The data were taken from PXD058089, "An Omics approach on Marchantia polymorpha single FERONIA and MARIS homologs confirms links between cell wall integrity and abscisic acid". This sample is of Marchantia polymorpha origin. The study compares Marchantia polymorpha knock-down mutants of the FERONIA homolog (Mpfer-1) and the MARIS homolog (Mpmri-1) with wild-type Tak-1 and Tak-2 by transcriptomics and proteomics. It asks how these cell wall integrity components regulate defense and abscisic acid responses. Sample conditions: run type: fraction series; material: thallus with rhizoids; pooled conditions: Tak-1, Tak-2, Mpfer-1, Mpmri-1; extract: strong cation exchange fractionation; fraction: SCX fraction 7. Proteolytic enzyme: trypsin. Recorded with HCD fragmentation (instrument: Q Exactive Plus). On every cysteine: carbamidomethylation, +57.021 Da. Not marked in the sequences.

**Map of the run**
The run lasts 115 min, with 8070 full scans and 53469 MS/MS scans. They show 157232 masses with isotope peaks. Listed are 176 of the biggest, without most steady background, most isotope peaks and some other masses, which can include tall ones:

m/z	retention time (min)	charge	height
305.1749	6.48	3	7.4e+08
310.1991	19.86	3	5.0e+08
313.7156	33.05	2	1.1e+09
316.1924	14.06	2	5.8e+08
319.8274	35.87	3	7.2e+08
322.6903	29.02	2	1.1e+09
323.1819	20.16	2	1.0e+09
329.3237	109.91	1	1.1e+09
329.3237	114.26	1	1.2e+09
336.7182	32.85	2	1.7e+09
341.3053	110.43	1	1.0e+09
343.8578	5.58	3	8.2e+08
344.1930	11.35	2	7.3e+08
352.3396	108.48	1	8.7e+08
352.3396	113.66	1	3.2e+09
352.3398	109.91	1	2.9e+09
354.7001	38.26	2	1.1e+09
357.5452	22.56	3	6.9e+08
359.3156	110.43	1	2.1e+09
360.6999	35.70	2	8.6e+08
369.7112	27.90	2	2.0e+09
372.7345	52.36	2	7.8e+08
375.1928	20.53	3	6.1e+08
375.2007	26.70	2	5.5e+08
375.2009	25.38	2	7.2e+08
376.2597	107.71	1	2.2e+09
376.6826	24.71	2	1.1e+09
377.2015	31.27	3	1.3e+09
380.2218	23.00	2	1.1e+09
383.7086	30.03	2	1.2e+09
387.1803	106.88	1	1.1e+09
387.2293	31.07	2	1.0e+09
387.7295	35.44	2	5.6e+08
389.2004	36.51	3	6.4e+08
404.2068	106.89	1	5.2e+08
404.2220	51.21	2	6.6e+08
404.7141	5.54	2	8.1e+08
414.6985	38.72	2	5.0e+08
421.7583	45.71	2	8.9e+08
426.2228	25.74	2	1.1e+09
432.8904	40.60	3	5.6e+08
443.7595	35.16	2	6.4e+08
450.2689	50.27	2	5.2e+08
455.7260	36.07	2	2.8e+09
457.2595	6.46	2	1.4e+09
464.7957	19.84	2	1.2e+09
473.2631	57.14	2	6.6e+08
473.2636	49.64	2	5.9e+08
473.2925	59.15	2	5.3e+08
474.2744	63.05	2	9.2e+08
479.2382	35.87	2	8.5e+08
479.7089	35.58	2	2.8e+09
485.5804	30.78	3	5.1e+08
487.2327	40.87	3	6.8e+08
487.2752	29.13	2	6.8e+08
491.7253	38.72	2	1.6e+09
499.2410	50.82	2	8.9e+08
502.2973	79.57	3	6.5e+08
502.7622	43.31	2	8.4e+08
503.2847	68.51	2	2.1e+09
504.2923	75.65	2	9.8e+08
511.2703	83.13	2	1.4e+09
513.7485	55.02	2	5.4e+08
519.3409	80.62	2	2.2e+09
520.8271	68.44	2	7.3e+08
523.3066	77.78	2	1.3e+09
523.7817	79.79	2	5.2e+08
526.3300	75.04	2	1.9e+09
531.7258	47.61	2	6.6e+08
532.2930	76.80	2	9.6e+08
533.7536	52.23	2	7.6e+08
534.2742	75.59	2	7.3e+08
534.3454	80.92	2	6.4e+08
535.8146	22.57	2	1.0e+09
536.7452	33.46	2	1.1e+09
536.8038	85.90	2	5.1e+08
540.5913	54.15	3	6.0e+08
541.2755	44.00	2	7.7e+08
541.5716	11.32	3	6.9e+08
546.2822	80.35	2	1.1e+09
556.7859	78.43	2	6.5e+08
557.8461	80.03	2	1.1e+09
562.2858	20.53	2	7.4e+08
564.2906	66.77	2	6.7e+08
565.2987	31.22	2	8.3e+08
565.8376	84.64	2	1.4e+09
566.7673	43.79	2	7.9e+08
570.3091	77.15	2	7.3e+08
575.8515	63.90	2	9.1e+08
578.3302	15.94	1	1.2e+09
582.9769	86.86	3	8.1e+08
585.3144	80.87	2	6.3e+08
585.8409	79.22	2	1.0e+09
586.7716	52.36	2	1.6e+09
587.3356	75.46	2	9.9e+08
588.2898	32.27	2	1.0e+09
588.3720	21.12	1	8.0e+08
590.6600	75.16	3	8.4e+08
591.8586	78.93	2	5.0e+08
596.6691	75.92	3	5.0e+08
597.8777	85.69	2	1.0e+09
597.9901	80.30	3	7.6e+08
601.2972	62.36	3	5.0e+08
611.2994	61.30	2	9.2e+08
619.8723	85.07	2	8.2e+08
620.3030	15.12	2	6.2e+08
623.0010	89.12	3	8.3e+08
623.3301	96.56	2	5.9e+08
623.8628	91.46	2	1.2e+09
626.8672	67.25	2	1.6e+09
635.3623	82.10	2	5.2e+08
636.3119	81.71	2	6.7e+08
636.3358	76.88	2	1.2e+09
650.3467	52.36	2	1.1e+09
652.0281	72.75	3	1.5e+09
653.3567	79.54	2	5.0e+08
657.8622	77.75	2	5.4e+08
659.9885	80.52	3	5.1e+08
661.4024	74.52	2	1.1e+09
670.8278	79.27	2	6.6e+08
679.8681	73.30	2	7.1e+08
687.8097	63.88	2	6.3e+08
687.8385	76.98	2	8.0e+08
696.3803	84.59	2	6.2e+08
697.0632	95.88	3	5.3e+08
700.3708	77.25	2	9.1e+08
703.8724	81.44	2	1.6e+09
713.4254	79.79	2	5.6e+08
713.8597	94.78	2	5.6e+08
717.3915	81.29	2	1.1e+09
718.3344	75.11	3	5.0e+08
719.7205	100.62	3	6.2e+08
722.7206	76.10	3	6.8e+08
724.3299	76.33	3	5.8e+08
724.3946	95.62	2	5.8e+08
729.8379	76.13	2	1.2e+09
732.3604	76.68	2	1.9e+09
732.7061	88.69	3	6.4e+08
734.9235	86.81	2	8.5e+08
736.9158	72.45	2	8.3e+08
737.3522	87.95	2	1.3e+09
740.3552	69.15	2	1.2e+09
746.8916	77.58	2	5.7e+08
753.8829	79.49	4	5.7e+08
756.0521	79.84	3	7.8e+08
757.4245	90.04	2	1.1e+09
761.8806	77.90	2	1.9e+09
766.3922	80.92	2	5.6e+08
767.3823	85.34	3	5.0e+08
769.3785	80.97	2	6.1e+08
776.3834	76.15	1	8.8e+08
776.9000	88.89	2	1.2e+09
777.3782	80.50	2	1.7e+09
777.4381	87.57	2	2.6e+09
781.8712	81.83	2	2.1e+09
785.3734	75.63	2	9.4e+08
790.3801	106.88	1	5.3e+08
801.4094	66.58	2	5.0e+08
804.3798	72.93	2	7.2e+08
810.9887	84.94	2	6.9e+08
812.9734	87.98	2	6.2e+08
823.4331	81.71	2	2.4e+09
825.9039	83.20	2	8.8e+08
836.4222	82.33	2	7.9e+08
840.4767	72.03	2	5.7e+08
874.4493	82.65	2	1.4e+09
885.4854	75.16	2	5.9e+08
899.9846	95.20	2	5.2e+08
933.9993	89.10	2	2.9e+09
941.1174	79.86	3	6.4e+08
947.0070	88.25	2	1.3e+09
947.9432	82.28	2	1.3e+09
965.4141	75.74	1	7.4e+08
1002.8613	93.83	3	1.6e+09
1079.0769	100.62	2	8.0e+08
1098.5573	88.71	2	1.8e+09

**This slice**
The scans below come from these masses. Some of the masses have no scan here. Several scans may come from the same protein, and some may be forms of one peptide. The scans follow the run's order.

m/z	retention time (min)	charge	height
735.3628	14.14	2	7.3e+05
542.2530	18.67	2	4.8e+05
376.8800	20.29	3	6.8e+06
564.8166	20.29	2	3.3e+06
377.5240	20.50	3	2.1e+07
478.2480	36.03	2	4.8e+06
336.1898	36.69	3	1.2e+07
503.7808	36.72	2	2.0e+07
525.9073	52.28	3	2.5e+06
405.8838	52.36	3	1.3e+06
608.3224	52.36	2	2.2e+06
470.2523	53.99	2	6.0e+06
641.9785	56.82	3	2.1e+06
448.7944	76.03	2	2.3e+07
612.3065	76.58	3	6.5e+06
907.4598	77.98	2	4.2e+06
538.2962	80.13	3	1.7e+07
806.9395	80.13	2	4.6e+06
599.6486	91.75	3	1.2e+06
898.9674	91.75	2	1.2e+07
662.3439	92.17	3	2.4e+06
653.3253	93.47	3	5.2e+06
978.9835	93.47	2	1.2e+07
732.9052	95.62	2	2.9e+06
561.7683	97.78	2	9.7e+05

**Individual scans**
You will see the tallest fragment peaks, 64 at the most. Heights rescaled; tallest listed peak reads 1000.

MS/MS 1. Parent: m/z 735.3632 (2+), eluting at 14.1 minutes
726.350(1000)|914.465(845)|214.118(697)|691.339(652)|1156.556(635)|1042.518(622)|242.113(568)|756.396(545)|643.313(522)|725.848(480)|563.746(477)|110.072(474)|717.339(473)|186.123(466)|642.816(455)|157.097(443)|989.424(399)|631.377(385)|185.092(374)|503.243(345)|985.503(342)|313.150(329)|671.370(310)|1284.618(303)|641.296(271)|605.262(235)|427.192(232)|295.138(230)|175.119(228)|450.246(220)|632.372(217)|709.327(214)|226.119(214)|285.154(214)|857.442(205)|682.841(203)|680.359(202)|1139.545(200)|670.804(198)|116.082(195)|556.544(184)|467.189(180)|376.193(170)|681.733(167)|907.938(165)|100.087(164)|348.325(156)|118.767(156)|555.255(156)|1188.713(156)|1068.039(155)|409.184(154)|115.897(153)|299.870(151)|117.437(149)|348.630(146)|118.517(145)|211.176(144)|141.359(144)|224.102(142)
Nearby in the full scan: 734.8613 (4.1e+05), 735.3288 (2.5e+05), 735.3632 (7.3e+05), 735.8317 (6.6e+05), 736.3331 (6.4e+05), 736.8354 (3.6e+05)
Marked peaks: -
Leading candidate: no peptide assigned

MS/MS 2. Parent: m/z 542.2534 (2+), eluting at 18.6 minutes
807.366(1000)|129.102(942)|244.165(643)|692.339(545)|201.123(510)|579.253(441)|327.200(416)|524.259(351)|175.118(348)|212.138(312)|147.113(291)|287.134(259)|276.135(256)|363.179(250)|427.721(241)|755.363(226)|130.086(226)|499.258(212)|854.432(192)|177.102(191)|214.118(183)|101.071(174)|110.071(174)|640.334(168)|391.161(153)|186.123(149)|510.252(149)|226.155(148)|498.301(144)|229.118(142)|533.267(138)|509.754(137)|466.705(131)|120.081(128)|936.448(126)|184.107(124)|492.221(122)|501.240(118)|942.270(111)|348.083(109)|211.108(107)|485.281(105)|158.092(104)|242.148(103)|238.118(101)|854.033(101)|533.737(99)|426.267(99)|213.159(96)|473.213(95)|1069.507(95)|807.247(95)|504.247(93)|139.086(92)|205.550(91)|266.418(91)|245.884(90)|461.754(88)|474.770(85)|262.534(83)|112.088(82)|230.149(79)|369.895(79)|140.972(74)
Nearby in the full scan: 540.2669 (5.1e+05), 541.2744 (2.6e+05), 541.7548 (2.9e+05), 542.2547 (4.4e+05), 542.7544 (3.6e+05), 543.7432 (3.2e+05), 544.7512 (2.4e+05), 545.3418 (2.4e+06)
Marked peaks: y1 +R = 175.118, y3 +GM = 363.179, y4 +E = 492.221, y5 +S = 579.253, y6 +L = 692.339, y7 +D = 807.366, b2 +M[Oxidation]K = 276.135, b3 +D = 391.161, b4 +L = 504.247, y1-NH3 = 158.092, b2-CH4SO = 212.138, b5-H2O++ = 287.134, precursor-CH4SO++ = 509.754, imm R-NH3 = 112.088, precursor-CH4SO++ iso1 = 510.252
Leading candidate: M[Oxidation]KDLSEGMR selected as M+1 [0.99]
Source protein: HotDog ACOT-type domain-containing protein (AXG93_2294s1070, A0A176WGX6)

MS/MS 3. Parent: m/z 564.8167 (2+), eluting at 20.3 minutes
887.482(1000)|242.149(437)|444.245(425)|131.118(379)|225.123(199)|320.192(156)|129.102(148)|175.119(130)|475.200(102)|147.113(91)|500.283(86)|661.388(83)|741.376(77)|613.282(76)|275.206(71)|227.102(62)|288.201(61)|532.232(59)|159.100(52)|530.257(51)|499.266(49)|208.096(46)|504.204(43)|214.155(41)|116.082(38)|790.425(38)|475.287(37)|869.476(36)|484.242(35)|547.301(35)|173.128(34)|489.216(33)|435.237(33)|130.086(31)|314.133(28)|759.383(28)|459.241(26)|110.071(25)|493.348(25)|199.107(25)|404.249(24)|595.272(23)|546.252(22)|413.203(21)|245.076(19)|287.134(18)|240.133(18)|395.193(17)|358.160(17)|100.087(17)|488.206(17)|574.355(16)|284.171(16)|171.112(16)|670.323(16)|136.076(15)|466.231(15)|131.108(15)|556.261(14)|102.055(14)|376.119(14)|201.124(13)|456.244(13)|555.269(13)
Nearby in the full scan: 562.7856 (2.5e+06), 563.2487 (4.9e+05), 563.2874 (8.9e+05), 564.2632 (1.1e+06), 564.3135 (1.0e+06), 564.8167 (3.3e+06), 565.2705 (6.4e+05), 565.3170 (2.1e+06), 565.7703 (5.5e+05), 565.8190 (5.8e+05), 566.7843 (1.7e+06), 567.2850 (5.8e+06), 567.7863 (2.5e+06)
Marked peaks: y1 +K = 147.113, y2 +K = 275.206, y3 +E = 404.249, y4 +A = 475.287, y5 +V = 574.355, y6 +S = 661.388, y7 +E = 790.425, y8 +P = 887.482, y8++ = 444.245, b2 +LQ = 242.149, y1-H2O = 129.102, y1-NH3 = 130.086, y8-H2O = 869.476, y8-H2O++ = 435.237, y9-H2O++ = 499.266, b2-NH3 = 225.123, a2 = 214.155, internal-VA = 171.112, internal-PE-CO = 199.107, internal-PE = 227.102, internal-PES = 314.133, internal-PESV = 413.203, internal-PESVA = 484.242, internal-PESVAE = 613.282, imm E = 102.055
Leading candidate: LQPESVAEKK [0.99]
Source protein: HotDog ACOT-type domain-containing protein (AXG93_2294s1070, A0A176WGX6)

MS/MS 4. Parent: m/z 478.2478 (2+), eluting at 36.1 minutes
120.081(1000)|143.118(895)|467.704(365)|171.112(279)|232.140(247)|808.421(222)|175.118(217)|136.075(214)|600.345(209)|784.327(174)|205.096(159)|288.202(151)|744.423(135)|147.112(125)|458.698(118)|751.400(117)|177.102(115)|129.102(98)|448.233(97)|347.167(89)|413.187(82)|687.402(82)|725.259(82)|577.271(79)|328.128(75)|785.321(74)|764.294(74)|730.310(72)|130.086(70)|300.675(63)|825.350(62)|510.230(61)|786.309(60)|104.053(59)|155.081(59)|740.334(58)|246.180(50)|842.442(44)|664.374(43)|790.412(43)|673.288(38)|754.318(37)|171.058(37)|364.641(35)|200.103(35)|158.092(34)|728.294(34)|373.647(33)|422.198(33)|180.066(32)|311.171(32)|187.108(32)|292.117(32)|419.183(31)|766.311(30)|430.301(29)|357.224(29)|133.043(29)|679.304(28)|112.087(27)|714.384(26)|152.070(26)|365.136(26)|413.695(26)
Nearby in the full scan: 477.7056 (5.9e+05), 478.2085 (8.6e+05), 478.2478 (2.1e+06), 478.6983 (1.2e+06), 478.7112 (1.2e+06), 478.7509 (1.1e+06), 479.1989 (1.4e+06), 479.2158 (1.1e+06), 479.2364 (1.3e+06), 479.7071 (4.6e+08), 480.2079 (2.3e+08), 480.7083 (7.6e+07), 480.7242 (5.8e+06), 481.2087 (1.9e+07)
Marked peaks: y1 +K = 147.112, y2 +V = 246.180, y4 +AL = 430.301, y6 +SM[Oxidation] = 664.374, y7 +S = 751.400, y8 +G = 808.421, b2 +FG = 205.096, y1-H2O = 129.102, y1-NH3 = 130.086, y7-CH4SO = 687.402, y8-CH4SO = 744.423, y8-H2O = 790.412, a2 = 177.102, imm M = 104.053, imm F = 120.081
Leading candidate: FGSSM[Oxidation]ALVK [0.99]
Source protein: Glycolipid transfer protein domain-containing protein (MARPO_0109s0041, A0A2R6WCN2)

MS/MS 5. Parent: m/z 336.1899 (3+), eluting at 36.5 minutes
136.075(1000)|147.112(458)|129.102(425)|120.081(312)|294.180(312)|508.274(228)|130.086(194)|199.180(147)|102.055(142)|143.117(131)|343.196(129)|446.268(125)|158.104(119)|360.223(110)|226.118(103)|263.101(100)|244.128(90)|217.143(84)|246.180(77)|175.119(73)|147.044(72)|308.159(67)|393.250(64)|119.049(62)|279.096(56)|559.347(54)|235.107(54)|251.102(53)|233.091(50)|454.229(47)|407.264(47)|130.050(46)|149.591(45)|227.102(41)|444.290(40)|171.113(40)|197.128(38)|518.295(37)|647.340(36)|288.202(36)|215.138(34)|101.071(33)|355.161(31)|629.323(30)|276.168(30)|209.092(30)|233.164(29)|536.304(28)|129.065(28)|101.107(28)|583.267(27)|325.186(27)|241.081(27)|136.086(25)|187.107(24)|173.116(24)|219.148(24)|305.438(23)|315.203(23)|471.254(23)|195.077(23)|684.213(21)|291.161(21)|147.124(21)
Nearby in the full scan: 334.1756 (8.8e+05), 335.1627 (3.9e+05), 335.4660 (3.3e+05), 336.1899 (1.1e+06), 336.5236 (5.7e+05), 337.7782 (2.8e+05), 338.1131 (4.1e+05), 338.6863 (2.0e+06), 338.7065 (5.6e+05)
Marked peaks: y1 +K = 147.112, y2 +F = 294.180, y3 +I = 407.264, y4 +E = 536.304, b2 +KD = 244.128, b3 +V = 343.196, b4 +Q = 471.254, y1-H2O = 129.102, y1-NH3 = 130.086, y2-H2O = 276.168, y4-H2O = 518.295, y5-NH3 = 647.340, b2-H2O = 226.118, b2-NH3 = 227.102, b3-H2O = 325.186, b4-NH3 = 454.229, b5-NH3 = 583.267, a1 = 101.107, a3 = 315.203, imm Q = 101.071, imm E = 102.055, imm F = 120.081
Leading candidate: KDVQEIFK [0.99]
Source protein: RNA helicase (AXG93_1913s1220, A0A176WIH9)

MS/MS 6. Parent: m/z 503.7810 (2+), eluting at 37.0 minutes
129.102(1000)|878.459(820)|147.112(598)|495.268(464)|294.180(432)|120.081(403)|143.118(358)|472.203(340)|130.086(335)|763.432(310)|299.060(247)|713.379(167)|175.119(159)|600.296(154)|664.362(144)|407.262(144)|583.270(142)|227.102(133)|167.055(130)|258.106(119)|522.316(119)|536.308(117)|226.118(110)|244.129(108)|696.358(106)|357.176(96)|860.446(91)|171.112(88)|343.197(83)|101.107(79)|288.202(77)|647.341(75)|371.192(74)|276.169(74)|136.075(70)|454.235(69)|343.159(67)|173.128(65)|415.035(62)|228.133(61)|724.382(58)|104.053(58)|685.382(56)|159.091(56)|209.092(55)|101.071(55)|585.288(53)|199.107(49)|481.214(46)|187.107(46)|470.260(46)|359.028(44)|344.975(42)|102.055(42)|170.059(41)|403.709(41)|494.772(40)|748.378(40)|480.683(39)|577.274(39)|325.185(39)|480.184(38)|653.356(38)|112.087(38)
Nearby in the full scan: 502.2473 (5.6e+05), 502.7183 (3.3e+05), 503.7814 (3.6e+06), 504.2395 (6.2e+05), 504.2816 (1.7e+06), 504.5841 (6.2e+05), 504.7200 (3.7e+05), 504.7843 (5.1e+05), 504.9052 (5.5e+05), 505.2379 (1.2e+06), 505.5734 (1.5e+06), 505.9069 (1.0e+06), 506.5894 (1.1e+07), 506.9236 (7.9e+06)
The same neutral mass as scan 5, at another charge and at about the same time. The peaks in common include that scan's b2, b3, y1, y2, y3 and y4.
Marked peaks: y1 +K = 147.112, y2 +F = 294.180, y3 +I = 407.262, y4 +E = 536.308, y5 +Q = 664.362, y6 +V = 763.432, y7 +D = 878.459, b2 +KD = 244.129, b3 +V = 343.197, b5 +QE = 600.296, b6 +I = 713.379, b7 +F = 860.446, y1-H2O = 129.102, y1-NH3 = 130.086, y2-H2O = 276.169, y5-NH3 = 647.341, b2-H2O = 226.118, b2-NH3 = 227.102, b3-H2O = 325.185, b4-NH3 = 454.235, b5-NH3 = 583.270, b6-NH3 = 696.358, a1 = 101.107, a6 = 685.382, precursor-H2O++ = 494.772, precursor-NH3++ = 495.268, internal-VQ = 228.133, internal-QE = 258.106, internal-DVQ = 343.159, internal-VQE = 357.176, internal-QEI = 371.192, internal-VQEI = 470.260, internal-DVQE = 472.203, imm Q = 101.071, imm E = 102.055, imm F = 120.081
Leading candidate: KDVQEIFK [0.99]
Source protein: RNA helicase (AXG93_1913s1220, A0A176WIH9)

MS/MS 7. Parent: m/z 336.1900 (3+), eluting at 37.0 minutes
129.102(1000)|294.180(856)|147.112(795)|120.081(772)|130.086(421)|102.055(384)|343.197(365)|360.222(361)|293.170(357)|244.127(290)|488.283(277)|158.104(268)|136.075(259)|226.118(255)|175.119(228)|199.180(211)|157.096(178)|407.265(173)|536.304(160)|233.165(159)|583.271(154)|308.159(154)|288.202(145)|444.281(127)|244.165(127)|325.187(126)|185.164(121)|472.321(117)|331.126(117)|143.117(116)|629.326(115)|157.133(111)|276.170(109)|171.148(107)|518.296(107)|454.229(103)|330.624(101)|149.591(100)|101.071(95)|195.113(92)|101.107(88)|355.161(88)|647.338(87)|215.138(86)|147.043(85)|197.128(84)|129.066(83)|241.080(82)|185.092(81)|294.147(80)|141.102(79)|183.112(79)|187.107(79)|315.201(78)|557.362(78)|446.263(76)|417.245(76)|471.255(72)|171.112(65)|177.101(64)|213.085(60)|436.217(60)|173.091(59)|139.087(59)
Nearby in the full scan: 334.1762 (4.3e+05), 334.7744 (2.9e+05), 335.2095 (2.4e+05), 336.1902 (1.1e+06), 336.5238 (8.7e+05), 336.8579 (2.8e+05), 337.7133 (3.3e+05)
The same precursor as scan 5. Shared peaks include scan 5's b2, b3, b4, y1, y2, y3 and y4.
Marked peaks: y1 +K = 147.112, y2 +F = 294.180, y3 +I = 407.265, y4 +E = 536.304, b2 +KD = 244.127, b3 +V = 343.197, b4 +Q = 471.255, y1-H2O = 129.102, y1-NH3 = 130.086, y2-H2O = 276.170, y4-H2O = 518.296, y5-NH3 = 647.338, b2-H2O = 226.118, b3-H2O = 325.187, b4-NH3 = 454.229, b5-NH3 = 583.271, a1 = 101.107, a3 = 315.201, imm Q = 101.071, imm E = 102.055, imm F = 120.081
Leading candidate: KDVQEIFK [0.99]
Source protein: RNA helicase (AXG93_1913s1220, A0A176WIH9)

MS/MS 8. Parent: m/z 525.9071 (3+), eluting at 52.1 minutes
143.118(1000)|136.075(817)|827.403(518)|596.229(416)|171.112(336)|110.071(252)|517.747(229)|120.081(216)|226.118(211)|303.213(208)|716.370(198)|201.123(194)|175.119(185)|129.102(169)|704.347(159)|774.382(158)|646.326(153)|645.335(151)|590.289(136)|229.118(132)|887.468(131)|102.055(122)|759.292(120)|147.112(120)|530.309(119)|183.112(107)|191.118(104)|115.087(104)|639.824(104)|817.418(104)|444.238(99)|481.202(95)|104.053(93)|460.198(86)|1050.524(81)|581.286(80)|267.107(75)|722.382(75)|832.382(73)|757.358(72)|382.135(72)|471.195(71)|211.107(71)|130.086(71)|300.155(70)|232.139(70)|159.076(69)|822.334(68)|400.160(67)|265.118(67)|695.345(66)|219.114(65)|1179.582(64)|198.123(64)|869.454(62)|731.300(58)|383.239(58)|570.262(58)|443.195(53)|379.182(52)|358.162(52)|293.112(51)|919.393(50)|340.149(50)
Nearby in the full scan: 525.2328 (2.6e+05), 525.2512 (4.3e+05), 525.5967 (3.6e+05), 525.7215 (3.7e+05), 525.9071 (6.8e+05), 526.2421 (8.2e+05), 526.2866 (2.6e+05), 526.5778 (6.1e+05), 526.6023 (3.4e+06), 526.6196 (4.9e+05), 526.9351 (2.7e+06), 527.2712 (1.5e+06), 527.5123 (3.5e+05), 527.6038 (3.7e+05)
Marked peaks: y1 +K = 147.112, y3 +HV = 383.239, y4 +F = 530.309, y5 +D = 645.335, y6 +A = 716.370, y7 +T = 817.418, b2 +HE = 267.107, b3 +D = 382.135, b4 +V = 481.202, b5 +D = 596.229, b6 +Y = 759.292, y1-H2O = 129.102, y1-NH3 = 130.086, a6 = 731.300, internal-DFH = 400.160, internal-ADFH = 471.195, imm E = 102.055, imm H = 110.071, imm F = 120.081, imm Y = 136.075
Leading candidate: HEDVDYTADFHVK [0.99]
Source protein: Protein arginine N-methyltransferase domain-containing protein (Mp_5g14740, A0AAF6BIF2)
Probably mixed in: GIEVEYLQNNDKR (3+, m/z 526.60): b2 = 171.112, y1 = 175.119, b3 = 300.155, y2 = 303.213, y5 = 646.326, y6 = 774.382, y7 = 887.468, y8 = 1050.524

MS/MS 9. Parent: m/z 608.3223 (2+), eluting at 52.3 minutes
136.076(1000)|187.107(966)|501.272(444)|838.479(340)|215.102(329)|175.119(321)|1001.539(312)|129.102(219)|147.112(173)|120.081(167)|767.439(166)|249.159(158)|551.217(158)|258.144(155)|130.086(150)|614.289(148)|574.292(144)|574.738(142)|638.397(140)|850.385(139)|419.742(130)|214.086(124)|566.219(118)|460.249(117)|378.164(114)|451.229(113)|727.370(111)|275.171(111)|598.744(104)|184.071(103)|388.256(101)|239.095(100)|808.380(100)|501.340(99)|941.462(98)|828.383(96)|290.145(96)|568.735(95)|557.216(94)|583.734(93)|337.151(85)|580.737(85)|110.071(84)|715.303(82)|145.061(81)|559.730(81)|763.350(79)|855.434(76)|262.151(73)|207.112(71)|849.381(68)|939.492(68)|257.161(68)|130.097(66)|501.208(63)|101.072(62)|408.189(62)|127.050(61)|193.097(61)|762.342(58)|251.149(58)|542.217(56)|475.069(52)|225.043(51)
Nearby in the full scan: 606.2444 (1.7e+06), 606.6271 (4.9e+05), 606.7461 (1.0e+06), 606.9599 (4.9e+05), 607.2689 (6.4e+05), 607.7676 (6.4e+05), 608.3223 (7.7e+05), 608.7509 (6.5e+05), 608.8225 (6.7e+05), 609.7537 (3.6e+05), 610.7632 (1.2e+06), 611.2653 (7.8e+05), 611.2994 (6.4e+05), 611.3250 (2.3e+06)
Marked peaks: y1 +K = 147.112, y2 +Q = 275.171, y3 +I = 388.256, y4 +L = 501.340, y5 +H = 638.397, y6 +E = 767.439, y7 +A = 838.479, y7++ = 419.742, y8 +Y = 1001.539, y8++ = 501.272, b2 +DV = 215.102, b3 +Y = 378.164, b6 +AEH = 715.303, b7 +L = 828.383, b8 +I = 941.462, y1-H2O = 129.102, y1-NH3 = 130.086, y2-H2O = 257.161, y2-NH3 = 258.144, a2 = 187.107, internal-HL = 251.149, internal-AEHL = 451.229, internal-YAEH = 501.208, imm Q = 101.072, imm H = 110.071, imm Y = 136.076
Leading candidate: DVYAEHLIQK [0.99]
Source protein: Uncharacterized protein (Mp_1g28270, A0AAF6AV62)

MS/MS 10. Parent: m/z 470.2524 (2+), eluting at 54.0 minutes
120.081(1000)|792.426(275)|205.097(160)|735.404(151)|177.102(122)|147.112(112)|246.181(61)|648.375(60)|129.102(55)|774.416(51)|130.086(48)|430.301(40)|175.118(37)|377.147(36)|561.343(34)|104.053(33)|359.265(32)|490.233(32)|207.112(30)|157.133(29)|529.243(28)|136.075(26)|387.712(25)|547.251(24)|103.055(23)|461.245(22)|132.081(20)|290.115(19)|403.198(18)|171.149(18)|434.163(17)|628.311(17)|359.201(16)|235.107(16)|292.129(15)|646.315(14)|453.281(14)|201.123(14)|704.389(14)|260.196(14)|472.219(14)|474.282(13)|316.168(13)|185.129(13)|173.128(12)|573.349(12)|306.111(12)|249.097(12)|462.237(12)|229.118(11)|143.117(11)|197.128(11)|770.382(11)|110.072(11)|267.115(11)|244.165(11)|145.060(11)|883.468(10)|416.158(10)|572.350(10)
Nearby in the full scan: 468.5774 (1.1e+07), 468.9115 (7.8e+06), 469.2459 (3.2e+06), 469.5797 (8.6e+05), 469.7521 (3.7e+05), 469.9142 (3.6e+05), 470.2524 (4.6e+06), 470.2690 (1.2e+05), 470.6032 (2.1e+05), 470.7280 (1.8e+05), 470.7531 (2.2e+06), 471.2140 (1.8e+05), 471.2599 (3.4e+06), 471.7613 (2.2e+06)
Against scan 4, this peptide measures about 15.99 Da lighter. Shared peaks include that scan's b2, y1, y2 and y4. Moved by the same mass: scan 4's y6 to 648.375, y7 to 735.404, y8 to 792.426.
Marked peaks: y1 +K = 147.112, y2 +V = 246.181, y3 +L = 359.265, y4 +A = 430.301, y5 +M = 561.343, y6 +S = 648.375, y7 +S = 735.404, y8 +G = 792.426, b2 +FG = 205.097, b3 +S = 292.129, y1-H2O = 129.102, y1-NH3 = 130.086, y7-H2O++ = 359.201, y8-H2O = 774.416, y8-H2O++ = 387.712, a2 = 177.102, precursor-H2O++ = 461.245, internal-GS = 145.060, internal-AL-CO = 157.133, internal-AL = 185.129, internal-SMA = 290.115, internal-SSM = 306.111, internal-MAL = 316.168, internal-SSMA = 377.147, internal-SMAL = 403.198, imm M = 104.053, imm F = 120.081
Leading candidate: FGSSMALVK [0.99]
Source protein: Glycolipid transfer protein domain-containing protein (MARPO_0109s0041, A0A2R6WCN2)

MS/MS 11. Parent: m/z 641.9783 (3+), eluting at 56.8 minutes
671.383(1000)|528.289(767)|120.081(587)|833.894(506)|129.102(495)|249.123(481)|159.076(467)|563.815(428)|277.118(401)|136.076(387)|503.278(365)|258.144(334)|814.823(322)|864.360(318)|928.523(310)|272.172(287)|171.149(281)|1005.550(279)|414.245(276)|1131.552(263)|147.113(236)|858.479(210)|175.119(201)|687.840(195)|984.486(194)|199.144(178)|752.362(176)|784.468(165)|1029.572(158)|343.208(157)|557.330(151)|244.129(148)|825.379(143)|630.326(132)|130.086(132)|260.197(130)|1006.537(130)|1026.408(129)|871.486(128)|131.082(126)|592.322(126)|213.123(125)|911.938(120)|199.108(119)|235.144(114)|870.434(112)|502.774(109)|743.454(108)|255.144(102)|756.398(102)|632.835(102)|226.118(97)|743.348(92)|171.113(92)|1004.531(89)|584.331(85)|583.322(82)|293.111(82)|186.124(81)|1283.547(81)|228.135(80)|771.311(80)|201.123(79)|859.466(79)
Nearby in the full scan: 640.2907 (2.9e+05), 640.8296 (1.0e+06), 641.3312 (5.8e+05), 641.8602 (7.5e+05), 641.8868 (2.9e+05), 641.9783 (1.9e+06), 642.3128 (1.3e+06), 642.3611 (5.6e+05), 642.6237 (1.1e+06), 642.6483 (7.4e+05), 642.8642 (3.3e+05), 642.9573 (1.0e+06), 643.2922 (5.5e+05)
Marked peaks: y1 +R = 175.119, y2 +P = 272.172, y3 +A = 343.208, y4 +A = 414.245, y5 +N = 528.289, y7 +DI = 756.398, y8 +N = 870.434, y9 +N = 984.486, y10 +F = 1131.552, y11++ +K = 630.326, y12++ +D = 687.840, y13++ +E = 752.362, y14++ +Y = 833.894, y16++ +GV = 911.938, b2 +TG = 159.076, b3 +V = 258.144, b11 = 1283.547, y2-NH3 = 255.144, y14-NH3++ = 825.379, a2 = 131.082, internal-IN = 228.135, internal-DK = 244.129, internal-YE = 293.111, imm F = 120.081, imm Y = 136.076
Leading candidate: TGVYEDKFNNDINAAPR [0.99]
Source protein: SART-1 family protein DOT2 (AXG93_4776s1070, A0A176VUA6)

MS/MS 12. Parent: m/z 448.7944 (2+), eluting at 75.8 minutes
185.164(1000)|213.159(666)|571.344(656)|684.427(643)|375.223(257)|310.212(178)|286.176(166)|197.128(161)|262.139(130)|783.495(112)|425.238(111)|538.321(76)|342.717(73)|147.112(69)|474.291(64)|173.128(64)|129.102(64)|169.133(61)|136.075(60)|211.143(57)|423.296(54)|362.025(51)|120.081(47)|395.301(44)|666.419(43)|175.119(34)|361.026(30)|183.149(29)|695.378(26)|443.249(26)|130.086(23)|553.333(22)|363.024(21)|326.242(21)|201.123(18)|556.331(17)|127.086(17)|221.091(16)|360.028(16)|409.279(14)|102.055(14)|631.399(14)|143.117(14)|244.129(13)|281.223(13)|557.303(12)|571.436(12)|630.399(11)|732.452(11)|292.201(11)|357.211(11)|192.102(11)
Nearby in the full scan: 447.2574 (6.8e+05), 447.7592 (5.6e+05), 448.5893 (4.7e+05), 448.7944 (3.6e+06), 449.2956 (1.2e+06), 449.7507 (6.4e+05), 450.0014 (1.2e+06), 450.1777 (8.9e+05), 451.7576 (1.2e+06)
Marked peaks: y1 +K = 147.112, y2 +D = 262.139, y3 +I = 375.223, y4 +V = 474.291, y5 +P = 571.344, y5++ = 286.176, y6 +L = 684.427, y6++ = 342.717, y7 +V = 783.495, b2 +LV = 213.159, b3 +L = 326.242, b4 +P = 423.296, y1-H2O = 129.102, y1-NH3 = 130.086, y2-H2O = 244.129, y3-H2O = 357.211, y5-H2O = 553.333, y6-H2O = 666.419, a2 = 185.164, a4 = 395.301, internal-PV-CO = 169.133, internal-LP-CO = 183.149, internal-PV = 197.128, internal-LP = 211.143, internal-VLP = 310.212, internal-VLPV = 409.279, internal-PVID = 425.238
Leading candidate: LVLPVIDK [0.99]
Source protein: Glycolipid transfer protein domain-containing protein (MARPO_0109s0041, A0A2R6WCN2)

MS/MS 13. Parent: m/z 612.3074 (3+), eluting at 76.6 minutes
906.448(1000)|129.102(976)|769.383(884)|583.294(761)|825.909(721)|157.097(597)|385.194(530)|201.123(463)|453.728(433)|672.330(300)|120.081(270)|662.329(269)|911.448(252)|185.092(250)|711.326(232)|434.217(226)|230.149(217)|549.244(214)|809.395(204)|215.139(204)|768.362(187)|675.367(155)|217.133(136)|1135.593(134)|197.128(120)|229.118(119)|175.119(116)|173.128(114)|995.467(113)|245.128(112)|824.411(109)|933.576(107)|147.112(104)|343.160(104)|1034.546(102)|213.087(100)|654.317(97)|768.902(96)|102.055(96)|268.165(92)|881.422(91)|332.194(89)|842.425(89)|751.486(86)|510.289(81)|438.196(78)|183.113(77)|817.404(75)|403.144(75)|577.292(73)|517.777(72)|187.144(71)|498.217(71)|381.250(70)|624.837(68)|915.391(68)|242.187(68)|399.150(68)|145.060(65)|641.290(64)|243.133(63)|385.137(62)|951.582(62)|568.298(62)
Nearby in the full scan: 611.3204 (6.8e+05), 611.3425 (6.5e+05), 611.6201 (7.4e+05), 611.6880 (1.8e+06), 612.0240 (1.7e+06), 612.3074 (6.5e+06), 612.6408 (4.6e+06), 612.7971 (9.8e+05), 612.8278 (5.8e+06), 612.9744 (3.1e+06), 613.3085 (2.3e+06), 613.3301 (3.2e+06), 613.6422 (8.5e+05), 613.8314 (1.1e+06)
Marked peaks: y1 +R = 175.119, y3 +VC = 434.217, y4 +D = 549.244, y5 +L = 662.329, y6 +F = 809.395, y7 +P = 906.448, y7++ = 453.728, y8 +K = 1034.546, y8++ = 517.777, y9 +T = 1135.593, y9++ = 568.298, y10++ +L = 624.837, y11++ +T = 675.367, y14++ +N[Deamidated]GE = 825.909, y15+++ +P = 583.294, b2 +SP = 185.092, y14-NH3++ = 817.404, b9-H2O = 911.448, a2 = 157.097, internal-PN[Deamidated]GE = 399.150, internal-N[Deamidated]GET = 403.144, imm E = 102.055, imm F = 120.081
Leading candidate: SPN[Deamidated]GETLTKPFLDVCR [0.90]
Source protein: Glycolipid transfer protein domain-containing protein (MARPO_0109s0041, A0A2R6WCN2)

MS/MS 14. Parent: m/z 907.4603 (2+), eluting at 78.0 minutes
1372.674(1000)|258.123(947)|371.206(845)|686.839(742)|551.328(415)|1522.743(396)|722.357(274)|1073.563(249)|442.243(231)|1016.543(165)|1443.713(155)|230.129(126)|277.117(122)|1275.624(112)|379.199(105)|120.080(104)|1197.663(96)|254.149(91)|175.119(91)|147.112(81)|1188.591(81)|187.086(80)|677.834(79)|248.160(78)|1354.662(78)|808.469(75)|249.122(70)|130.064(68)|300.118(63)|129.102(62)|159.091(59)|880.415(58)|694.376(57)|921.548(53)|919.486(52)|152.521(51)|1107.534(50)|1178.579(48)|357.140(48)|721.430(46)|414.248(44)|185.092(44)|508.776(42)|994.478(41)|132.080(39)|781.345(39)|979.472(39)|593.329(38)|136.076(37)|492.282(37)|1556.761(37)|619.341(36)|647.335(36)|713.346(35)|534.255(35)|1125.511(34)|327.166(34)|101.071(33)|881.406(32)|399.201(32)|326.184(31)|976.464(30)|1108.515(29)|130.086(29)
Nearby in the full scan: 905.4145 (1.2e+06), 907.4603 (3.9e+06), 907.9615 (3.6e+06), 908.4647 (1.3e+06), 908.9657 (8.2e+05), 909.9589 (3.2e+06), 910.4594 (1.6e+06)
Marked peaks: y1 +K = 147.112, y2 +T = 248.160, y3 +M = 379.199, y4 +I = 492.282, y5 +T = 593.329, y6 +T = 694.376, y8 +PQ = 919.486, y9 +P = 1016.543, y9++ = 508.776, y10 +G = 1073.563, y11 +D = 1188.591, y12 +S = 1275.624, y13 +P = 1372.674, y13++ = 686.839, y14 +A = 1443.713, y14++ = 722.357, b2 +AW = 258.123, b3 +L = 371.206, b4 +A = 442.243, y1-H2O = 129.102, y1-NH3 = 130.086, y13-H2O = 1354.662, y13-H2O++ = 677.834, y14-H2O++ = 713.346, a2 = 230.129, a4 = 414.248, internal-PS = 185.092, internal-PSD = 300.118, internal-PQT = 327.166, internal-PSDG = 357.140, imm Q = 101.071, imm W = 159.091
Leading candidate: AWLAPSDGPPQTTIMTK [0.99]
Source protein: HotDog ACOT-type domain-containing protein (AXG93_2294s1070, A0A176WGX6)

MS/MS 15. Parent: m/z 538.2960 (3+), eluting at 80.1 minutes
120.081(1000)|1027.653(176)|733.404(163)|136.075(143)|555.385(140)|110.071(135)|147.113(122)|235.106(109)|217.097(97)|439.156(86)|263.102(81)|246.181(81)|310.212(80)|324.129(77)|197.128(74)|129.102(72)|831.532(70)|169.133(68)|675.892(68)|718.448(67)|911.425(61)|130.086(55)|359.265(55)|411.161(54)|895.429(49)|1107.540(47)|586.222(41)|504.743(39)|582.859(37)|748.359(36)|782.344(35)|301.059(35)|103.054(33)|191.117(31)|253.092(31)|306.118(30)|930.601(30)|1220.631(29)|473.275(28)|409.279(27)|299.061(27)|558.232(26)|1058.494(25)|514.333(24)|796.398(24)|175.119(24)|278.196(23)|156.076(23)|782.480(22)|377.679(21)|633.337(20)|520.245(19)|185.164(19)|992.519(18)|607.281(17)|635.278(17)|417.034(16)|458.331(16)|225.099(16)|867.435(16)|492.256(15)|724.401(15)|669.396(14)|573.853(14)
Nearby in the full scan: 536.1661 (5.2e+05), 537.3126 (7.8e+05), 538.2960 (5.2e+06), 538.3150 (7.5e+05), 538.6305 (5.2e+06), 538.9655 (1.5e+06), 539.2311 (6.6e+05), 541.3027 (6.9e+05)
Marked peaks: y1 +K = 147.113, y2 +V = 246.181, y3 +L = 359.265, y4 +V = 458.331, y5 +P = 555.385, y5++ = 278.196, y6 +Y = 718.448, y7 +I = 831.532, y8 +V = 930.601, y9 +P = 1027.653, y9++ = 514.333, y10++ +H = 582.859, y12++ +AD = 675.892, y13++ +D = 733.404, b2 +FD = 263.102, b5 +ADH = 586.222, b7 +PV = 782.344, b8 +I = 895.429, b9 +Y = 1058.494, y1-H2O = 129.102, y1-NH3 = 130.086, y13-H2O++ = 724.401, a2 = 235.106, a5 = 558.232, a8 = 867.435, internal-PV-CO = 169.133, internal-PV = 197.128, internal-DH-CO = 225.099, internal-DH = 253.092, internal-PVI = 310.212, internal-ADH = 324.129, internal-PVLV = 409.279, internal-DADH = 439.156, internal-PVIY = 473.275, internal-PVIYPV = 669.396, imm H = 110.071, imm F = 120.081, imm Y = 136.075
Leading candidate: FDADHPVIYPVLVK [0.99]
Source protein: HotDog ACOT-type domain-containing protein (AXG93_2294s1070, A0A176WGX6)

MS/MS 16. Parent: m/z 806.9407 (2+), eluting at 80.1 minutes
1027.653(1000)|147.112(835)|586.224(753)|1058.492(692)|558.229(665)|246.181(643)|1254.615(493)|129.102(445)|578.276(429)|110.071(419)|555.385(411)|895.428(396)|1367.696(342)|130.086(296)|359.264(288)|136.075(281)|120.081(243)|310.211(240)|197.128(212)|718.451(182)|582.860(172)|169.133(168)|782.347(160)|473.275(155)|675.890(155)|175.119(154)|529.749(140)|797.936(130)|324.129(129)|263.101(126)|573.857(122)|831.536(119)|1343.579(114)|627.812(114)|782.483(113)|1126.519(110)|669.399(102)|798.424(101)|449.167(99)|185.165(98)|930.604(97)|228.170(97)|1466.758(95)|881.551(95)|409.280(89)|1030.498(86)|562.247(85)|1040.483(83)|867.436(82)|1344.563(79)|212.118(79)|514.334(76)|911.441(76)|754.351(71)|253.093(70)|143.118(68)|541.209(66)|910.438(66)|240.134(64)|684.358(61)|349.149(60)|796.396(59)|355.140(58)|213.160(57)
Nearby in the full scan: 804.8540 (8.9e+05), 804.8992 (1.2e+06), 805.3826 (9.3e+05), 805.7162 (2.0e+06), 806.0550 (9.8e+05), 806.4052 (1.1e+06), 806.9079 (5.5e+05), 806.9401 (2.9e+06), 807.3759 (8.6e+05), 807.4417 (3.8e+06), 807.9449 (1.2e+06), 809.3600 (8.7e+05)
Same neutral mass as scan 15, in a different charge state and at about the same time. Recurring here: scan 15's y5, y6, y7, y8, y9, y9++, y10++ and y12++.
Marked peaks: y1 +K = 147.112, y2 +V = 246.181, y3 +L = 359.264, y5 +PV = 555.385, y6 +Y = 718.451, y7 +I = 831.536, y8 +V = 930.604, y9 +P = 1027.653, y9++ = 514.334, y10++ +H = 582.860, y12++ +AD = 675.890, b2 +FD = 263.101, b4 +AD = 449.167, b5 +H = 586.224, b7 +PV = 782.347, b8 +I = 895.428, b9 +Y = 1058.492, b9++ = 529.749, b10++ +P = 578.276, b11 +V = 1254.615, b11++ = 627.812, b12 +L = 1367.696, b12++ = 684.358, b13 +V = 1466.758, y1-H2O = 129.102, y1-NH3 = 130.086, y2-H2O = 228.170, b9-H2O = 1040.483, a5 = 558.229, a7 = 754.351, a8 = 867.436, a9 = 1030.498, precursor-H2O++ = 797.936, precursor-NH3++ = 798.424, internal-PV-CO = 169.133, internal-VI-CO = 185.165, internal-PV = 197.128, internal-VI = 213.160, internal-DH = 253.093, internal-PVI = 310.211, internal-ADH = 324.129, internal-PVLV = 409.280, internal-PVIY = 473.275, internal-PVIYPV = 669.399, imm H = 110.071, imm F = 120.081, imm Y = 136.075
Leading candidate: FDADHPVIYPVLVK [0.99]
Source protein: HotDog ACOT-type domain-containing protein (AXG93_2294s1070, A0A176WGX6)

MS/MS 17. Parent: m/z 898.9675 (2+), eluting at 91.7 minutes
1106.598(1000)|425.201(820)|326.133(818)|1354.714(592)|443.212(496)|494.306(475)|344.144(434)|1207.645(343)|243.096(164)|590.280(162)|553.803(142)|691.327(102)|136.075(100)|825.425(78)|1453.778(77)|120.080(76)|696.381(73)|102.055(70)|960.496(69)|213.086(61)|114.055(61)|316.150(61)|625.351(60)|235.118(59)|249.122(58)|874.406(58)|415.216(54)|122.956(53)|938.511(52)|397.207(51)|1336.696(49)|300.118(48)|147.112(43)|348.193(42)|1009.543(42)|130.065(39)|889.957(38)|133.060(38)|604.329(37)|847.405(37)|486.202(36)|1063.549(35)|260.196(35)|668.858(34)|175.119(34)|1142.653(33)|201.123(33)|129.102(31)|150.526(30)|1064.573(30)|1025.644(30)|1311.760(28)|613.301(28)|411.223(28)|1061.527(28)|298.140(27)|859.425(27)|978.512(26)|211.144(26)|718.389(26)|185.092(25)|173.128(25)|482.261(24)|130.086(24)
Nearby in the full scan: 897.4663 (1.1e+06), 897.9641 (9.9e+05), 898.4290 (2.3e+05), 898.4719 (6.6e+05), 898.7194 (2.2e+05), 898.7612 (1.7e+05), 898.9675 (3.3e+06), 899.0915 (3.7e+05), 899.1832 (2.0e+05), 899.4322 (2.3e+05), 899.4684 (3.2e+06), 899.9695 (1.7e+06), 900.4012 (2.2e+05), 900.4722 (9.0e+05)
Marked peaks: y1 +K = 147.112, y2 +I = 260.196, y4 +PH = 494.306, y5 +M = 625.351, y6 +A = 696.381, y7 +E = 825.425, y8 +L = 938.511, y9 +A = 1009.543, y10 +P = 1106.598, y10++ = 553.803, y11 +T = 1207.645, y11++ = 604.329, y12 +F = 1354.714, y13 +V = 1453.778, b1 +[Acetyl]-A = 114.055, b2 +E = 243.096, b3 +T = 344.144, b4 +V = 443.212, b5 +F = 590.280, b6 +T = 691.327, y1-H2O = 129.102, y1-NH3 = 130.086, y12-H2O = 1336.696, y12-H2O++ = 668.858, y13-H2O++ = 718.389, b3-H2O = 326.133, b4-H2O = 425.201, a3 = 316.150, a4 = 415.216, precursor-H2O++ = 889.957, internal-TV-CO = 173.128, internal-TV = 201.123, internal-PH = 235.118, internal-FT = 249.122, internal-TVF = 348.193, internal-PALE = 411.223, internal-PALEA = 482.261, internal-PALEAM = 613.301, imm E = 102.055, imm F = 120.080
Leading candidate: [Acetyl]-AETVFTPALEAMPHIK [0.99]
Source protein: Glycolipid transfer protein domain-containing protein (MARPO_0109s0041, A0A2R6WCN2)

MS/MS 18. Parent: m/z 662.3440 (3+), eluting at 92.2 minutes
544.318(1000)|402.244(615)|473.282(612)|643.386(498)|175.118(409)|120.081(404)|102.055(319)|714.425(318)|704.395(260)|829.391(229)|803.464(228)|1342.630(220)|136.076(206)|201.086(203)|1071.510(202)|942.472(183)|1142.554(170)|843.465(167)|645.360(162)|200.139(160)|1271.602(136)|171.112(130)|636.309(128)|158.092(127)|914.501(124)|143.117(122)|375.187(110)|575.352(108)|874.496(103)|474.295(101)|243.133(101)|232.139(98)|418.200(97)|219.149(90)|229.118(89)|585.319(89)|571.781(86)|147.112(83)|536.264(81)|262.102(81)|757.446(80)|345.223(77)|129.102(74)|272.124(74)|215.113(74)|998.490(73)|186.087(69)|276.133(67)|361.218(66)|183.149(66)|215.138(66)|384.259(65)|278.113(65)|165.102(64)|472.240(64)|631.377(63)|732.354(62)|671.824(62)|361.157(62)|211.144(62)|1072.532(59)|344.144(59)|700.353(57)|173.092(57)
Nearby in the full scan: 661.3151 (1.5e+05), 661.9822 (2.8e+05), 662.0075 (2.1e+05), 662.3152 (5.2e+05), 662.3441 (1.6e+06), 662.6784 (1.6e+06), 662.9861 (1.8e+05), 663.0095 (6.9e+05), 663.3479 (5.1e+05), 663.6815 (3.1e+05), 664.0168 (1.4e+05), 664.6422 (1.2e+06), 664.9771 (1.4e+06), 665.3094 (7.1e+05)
Marked peaks: y1 +R = 175.118, y2 +G = 232.139, y3 +L = 345.223, y4 +G = 402.244, y5 +A = 473.282, y6 +A = 544.318, y7 +V = 643.386, y8 +A = 714.425, y9 +E = 843.465, y10 +A = 914.501, b4 = 472.240, b5 +L = 585.319, b6 +D = 700.353, b7 +E = 829.391, b8 +L = 942.472, b9 +E = 1071.510, b9++ = 536.264, b10 +A = 1142.554, b10++ = 571.781, b11 +E = 1271.602, b11++ = 636.309, b12 +A = 1342.630, b12++ = 671.824, y1-NH3 = 158.092, y2-NH3 = 215.113, internal-AV-CO = 143.117, internal-AV = 171.112, internal-EA-CO = 173.092, internal-EA = 201.086, internal-EL-CO = 215.138, internal-LD = 229.118, internal-EL = 243.133, internal-AEA = 272.124, internal-DLD = 344.144, imm E = 102.055
Leading candidate: DKLDLDELEAEAVAAGLGR [0.98]
Source protein: SART-1 family protein DOT2 (AXG93_4776s1070, A0A176VUA6)

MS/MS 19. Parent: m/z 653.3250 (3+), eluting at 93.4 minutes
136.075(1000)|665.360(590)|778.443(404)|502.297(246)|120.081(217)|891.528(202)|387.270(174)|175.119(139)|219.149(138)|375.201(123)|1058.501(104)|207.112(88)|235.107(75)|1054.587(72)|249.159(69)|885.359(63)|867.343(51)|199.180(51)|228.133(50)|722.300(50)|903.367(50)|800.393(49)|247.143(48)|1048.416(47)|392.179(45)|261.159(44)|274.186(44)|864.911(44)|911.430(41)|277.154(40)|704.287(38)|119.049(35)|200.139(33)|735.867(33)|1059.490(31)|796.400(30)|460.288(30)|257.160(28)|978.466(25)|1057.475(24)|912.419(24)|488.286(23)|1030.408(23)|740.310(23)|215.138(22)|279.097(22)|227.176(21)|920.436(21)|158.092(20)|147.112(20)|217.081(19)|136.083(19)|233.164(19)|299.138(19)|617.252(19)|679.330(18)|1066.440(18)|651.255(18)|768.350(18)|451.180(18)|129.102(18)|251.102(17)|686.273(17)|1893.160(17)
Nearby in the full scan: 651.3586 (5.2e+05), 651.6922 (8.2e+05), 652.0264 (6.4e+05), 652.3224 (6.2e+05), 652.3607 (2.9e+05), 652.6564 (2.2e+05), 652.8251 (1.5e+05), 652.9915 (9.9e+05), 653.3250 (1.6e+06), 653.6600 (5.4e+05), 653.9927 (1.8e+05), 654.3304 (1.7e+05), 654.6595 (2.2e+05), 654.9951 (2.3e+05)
Marked peaks: y1 +R = 175.119, y2 +V = 274.186, y3 +I = 387.270, y4 +D = 502.297, y5 +Y = 665.360, y6 +L = 778.443, y7 +L = 891.528, y8 +Y = 1054.587, b2 +YA = 235.107, b4 +TD = 451.180, b7 +TTS = 740.310, b8 +Y = 903.367, b9 +Y = 1066.440, y1-NH3 = 158.092, y2-NH3 = 257.160, b7-H2O = 722.300, b8-H2O = 885.359, b9-H2O = 1048.416, a2 = 207.112, internal-LL-CO = 199.180, internal-TD = 217.081, internal-LL = 227.176, internal-YL-CO = 249.159, internal-SY = 251.102, internal-YL = 277.154, internal-YD = 279.097, internal-LYD = 392.179, imm Y = 136.075
Leading candidate: YATDTTSYYLLYDIVR selected as M+1 [0.99]
Source protein: Glycolipid transfer protein domain-containing protein (MARPO_0109s0041, A0A2R6WCN2)

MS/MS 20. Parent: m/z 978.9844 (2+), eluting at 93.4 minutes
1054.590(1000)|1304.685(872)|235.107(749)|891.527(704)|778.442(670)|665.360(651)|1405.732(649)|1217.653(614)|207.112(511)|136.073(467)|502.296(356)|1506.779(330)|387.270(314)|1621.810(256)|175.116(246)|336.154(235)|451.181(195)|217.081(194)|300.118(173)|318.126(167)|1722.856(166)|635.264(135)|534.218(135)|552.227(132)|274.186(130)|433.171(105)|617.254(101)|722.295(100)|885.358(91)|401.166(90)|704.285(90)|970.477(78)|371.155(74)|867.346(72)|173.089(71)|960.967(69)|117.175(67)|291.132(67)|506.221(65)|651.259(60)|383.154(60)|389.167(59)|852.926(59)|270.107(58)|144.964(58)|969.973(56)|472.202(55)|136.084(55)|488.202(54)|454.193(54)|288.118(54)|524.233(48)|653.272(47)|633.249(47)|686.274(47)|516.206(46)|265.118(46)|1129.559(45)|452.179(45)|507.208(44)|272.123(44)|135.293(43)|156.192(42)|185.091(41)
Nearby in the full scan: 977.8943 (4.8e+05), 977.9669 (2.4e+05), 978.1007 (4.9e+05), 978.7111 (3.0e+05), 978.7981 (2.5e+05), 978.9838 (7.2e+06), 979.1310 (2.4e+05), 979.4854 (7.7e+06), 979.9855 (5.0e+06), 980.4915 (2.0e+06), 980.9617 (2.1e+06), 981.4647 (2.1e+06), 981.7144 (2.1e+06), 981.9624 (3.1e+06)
Marked peaks: y1 +R = 175.116, y2 +V = 274.186, y3 +I = 387.270, y4 +D = 502.296, y5 +Y = 665.360, y6 +L = 778.442, y7 +L = 891.527, y8 +Y = 1054.590, y9 +Y = 1217.653, y10 +S = 1304.685, y11 +T = 1405.732, y12 +T = 1506.779, y13 +D = 1621.810, y14 +T = 1722.856, b2 +YA = 235.107, b3 +T = 336.154, b4 +D = 451.181, b5 +T = 552.227, b6 +T = 653.272, y14-H2O++ = 852.926, b4-H2O = 433.171, b5-H2O = 534.218, b6-H2O = 635.264, b7-H2O = 722.295, b8-H2O = 885.358, a2 = 207.112, a5 = 524.233, precursor-H2O++ = 969.973, internal-TD = 217.081, internal-ATD-H2O = 270.107, internal-ATD = 288.118, internal-TDT-H2O = 300.118, internal-TDT = 318.126, internal-ATDT = 389.167, imm Y = 136.073, precursor-H2O++ iso1 = 970.477
Leading candidate: YATDTTSYYLLYDIVR [0.99]
Source protein: Glycolipid transfer protein domain-containing protein (MARPO_0109s0041, A0A2R6WCN2)

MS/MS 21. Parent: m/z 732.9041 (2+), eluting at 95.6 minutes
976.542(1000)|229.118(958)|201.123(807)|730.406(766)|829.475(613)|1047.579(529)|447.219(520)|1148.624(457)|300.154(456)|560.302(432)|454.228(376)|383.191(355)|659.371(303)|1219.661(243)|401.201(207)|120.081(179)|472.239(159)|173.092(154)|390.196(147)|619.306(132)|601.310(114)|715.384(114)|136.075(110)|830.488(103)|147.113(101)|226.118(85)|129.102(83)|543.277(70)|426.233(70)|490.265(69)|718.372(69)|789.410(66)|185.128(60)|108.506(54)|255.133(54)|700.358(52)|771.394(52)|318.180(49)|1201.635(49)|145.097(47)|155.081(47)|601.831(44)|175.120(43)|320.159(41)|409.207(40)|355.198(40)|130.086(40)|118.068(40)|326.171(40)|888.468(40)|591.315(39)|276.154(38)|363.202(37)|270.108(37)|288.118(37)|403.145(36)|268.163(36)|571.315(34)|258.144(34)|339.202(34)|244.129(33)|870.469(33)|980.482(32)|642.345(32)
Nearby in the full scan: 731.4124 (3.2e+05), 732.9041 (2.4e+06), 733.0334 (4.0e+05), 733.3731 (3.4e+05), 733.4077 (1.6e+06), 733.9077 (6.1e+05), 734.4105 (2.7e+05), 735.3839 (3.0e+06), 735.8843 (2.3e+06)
Marked peaks: -
Leading candidate: unidentified

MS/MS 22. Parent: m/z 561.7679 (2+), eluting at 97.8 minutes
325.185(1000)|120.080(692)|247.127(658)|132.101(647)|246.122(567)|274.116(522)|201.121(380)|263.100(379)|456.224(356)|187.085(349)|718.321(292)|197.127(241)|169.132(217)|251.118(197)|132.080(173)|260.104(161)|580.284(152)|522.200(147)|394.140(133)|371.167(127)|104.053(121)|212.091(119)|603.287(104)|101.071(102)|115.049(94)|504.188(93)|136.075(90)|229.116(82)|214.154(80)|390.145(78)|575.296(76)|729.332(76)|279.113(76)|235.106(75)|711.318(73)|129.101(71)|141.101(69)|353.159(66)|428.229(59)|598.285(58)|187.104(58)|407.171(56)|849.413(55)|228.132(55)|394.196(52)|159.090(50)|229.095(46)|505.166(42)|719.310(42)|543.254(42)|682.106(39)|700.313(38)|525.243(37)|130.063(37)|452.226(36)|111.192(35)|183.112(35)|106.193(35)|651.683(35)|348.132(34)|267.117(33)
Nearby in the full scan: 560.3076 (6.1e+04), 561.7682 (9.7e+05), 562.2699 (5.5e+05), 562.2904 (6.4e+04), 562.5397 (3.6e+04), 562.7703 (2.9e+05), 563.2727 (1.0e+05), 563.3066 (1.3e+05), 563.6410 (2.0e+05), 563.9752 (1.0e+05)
Marked peaks: y1 +I = 132.101, y2 +D = 247.127, y3 +F = 394.196, y7 = 849.413, b2 +SW = 274.116, b3 +P = 371.167, b5 +VQ = 598.285, b6 +M = 729.332, y2-H2O = 229.116, b3-H2O = 353.159, b4-H2O = 452.226, b5-H2O = 580.284, b6-H2O = 711.318, a2 = 246.122, internal-PV-CO = 169.132, internal-PV = 197.127, internal-VQ = 228.132, internal-FD-CO = 235.106, internal-MF-CO = 251.118, internal-QM = 260.104, internal-FD = 263.100, internal-MF = 279.113, internal-PVQ = 325.185, internal-MFD = 394.140, internal-QMF = 407.171, internal-PVQM = 456.224, internal-QMFD = 522.200, internal-PVQMF = 603.287, internal-PVQMFD = 718.321, imm Q = 101.071, imm M = 104.053, imm F = 120.080, imm W = 159.090
Leading candidate: SWPVQMFDI [0.99]
Source protein: Protein arginine N-methyltransferase domain-containing protein (Mp_5g14740, A0AAF6BIF2)

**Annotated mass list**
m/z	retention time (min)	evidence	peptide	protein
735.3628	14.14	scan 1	no label	-
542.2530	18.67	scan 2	M[Oxidation]KDLSEGMR selected as M+1	HotDog ACOT-type domain-containing protein (A0A176WGX6)
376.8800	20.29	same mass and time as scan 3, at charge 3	LQPESVAEKK	HotDog ACOT-type domain-containing protein (A0A176WGX6)
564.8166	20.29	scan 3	LQPESVAEKK	HotDog ACOT-type domain-containing protein (A0A176WGX6)
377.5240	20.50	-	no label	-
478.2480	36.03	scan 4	FGSSM[Oxidation]ALVK	Glycolipid transfer protein domain-containing protein (A0A2R6WCN2)
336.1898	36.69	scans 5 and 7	KDVQEIFK	RNA helicase (A0A176WIH9)
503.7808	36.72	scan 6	KDVQEIFK	RNA helicase (A0A176WIH9)
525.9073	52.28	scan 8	HEDVDYTADFHVK	Protein arginine N-methyltransferase domain-containing protein (A0AAF6BIF2)
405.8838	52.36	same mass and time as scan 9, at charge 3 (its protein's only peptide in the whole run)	DVYAEHLIQK	Uncharacterized protein (A0AAF6AV62) (rests on one peptide)
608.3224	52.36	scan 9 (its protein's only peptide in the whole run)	DVYAEHLIQK	Uncharacterized protein (A0AAF6AV62) (rests on one peptide)
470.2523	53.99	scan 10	FGSSMALVK	Glycolipid transfer protein domain-containing protein (A0A2R6WCN2)
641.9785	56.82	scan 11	TGVYEDKFNNDINAAPR	SART-1 family protein DOT2 (A0A176VUA6)
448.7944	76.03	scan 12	LVLPVIDK	Glycolipid transfer protein domain-containing protein (A0A2R6WCN2)
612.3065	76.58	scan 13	SPN[Deamidated]GETLTKPFLDVCR	Glycolipid transfer protein domain-containing protein (A0A2R6WCN2)
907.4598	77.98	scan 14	AWLAPSDGPPQTTIMTK	HotDog ACOT-type domain-containing protein (A0A176WGX6)
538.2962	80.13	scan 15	FDADHPVIYPVLVK	HotDog ACOT-type domain-containing protein (A0A176WGX6)
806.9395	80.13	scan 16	FDADHPVIYPVLVK	HotDog ACOT-type domain-containing protein (A0A176WGX6)
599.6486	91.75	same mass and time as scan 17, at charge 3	[Acetyl]-AETVFTPALEAMPHIK	Glycolipid transfer protein domain-containing protein (A0A2R6WCN2)
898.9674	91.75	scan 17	[Acetyl]-AETVFTPALEAMPHIK	Glycolipid transfer protein domain-containing protein (A0A2R6WCN2)
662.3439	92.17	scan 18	DKLDLDELEAEAVAAGLGR	SART-1 family protein DOT2 (A0A176VUA6)
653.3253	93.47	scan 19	YATDTTSYYLLYDIVR selected as M+1	Glycolipid transfer protein domain-containing protein (A0A2R6WCN2)
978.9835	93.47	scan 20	YATDTTSYYLLYDIVR	Glycolipid transfer protein domain-containing protein (A0A2R6WCN2)
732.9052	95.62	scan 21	no label	-
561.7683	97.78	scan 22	SWPVQMFDI	Protein arginine N-methyltransferase domain-containing protein (A0AAF6BIF2)

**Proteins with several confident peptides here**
- Scans 2, 3, 14, 15 and 16: 4 peptides of HotDog ACOT-type domain-containing protein (AXG93_2294s1070, A0A176WGX6). These scans cover residues 143-159, 300-309, 325-333 and 512-525 of its 533 residues.
- Scans 4, 10, 12, 13, 17, 19 and 20: 5 peptides of Glycolipid transfer protein domain-containing protein (MARPO_0109s0041, A0A2R6WCN2). These scans cover residues 2-50 and 64-79 of its 201 residues.
- Scans 8 and 22: 2 peptides of Protein arginine N-methyltransferase domain-containing protein (Mp_5g14740, A0AAF6BIF2). These scans cover residues 530-542 and 674-682 of its 682 residues.
- Scans 11 and 18: 2 peptides of SART-1 family protein DOT2 (AXG93_4776s1070, A0A176VUA6). These scans cover residues 438-454 and 533-551 of its 962 residues.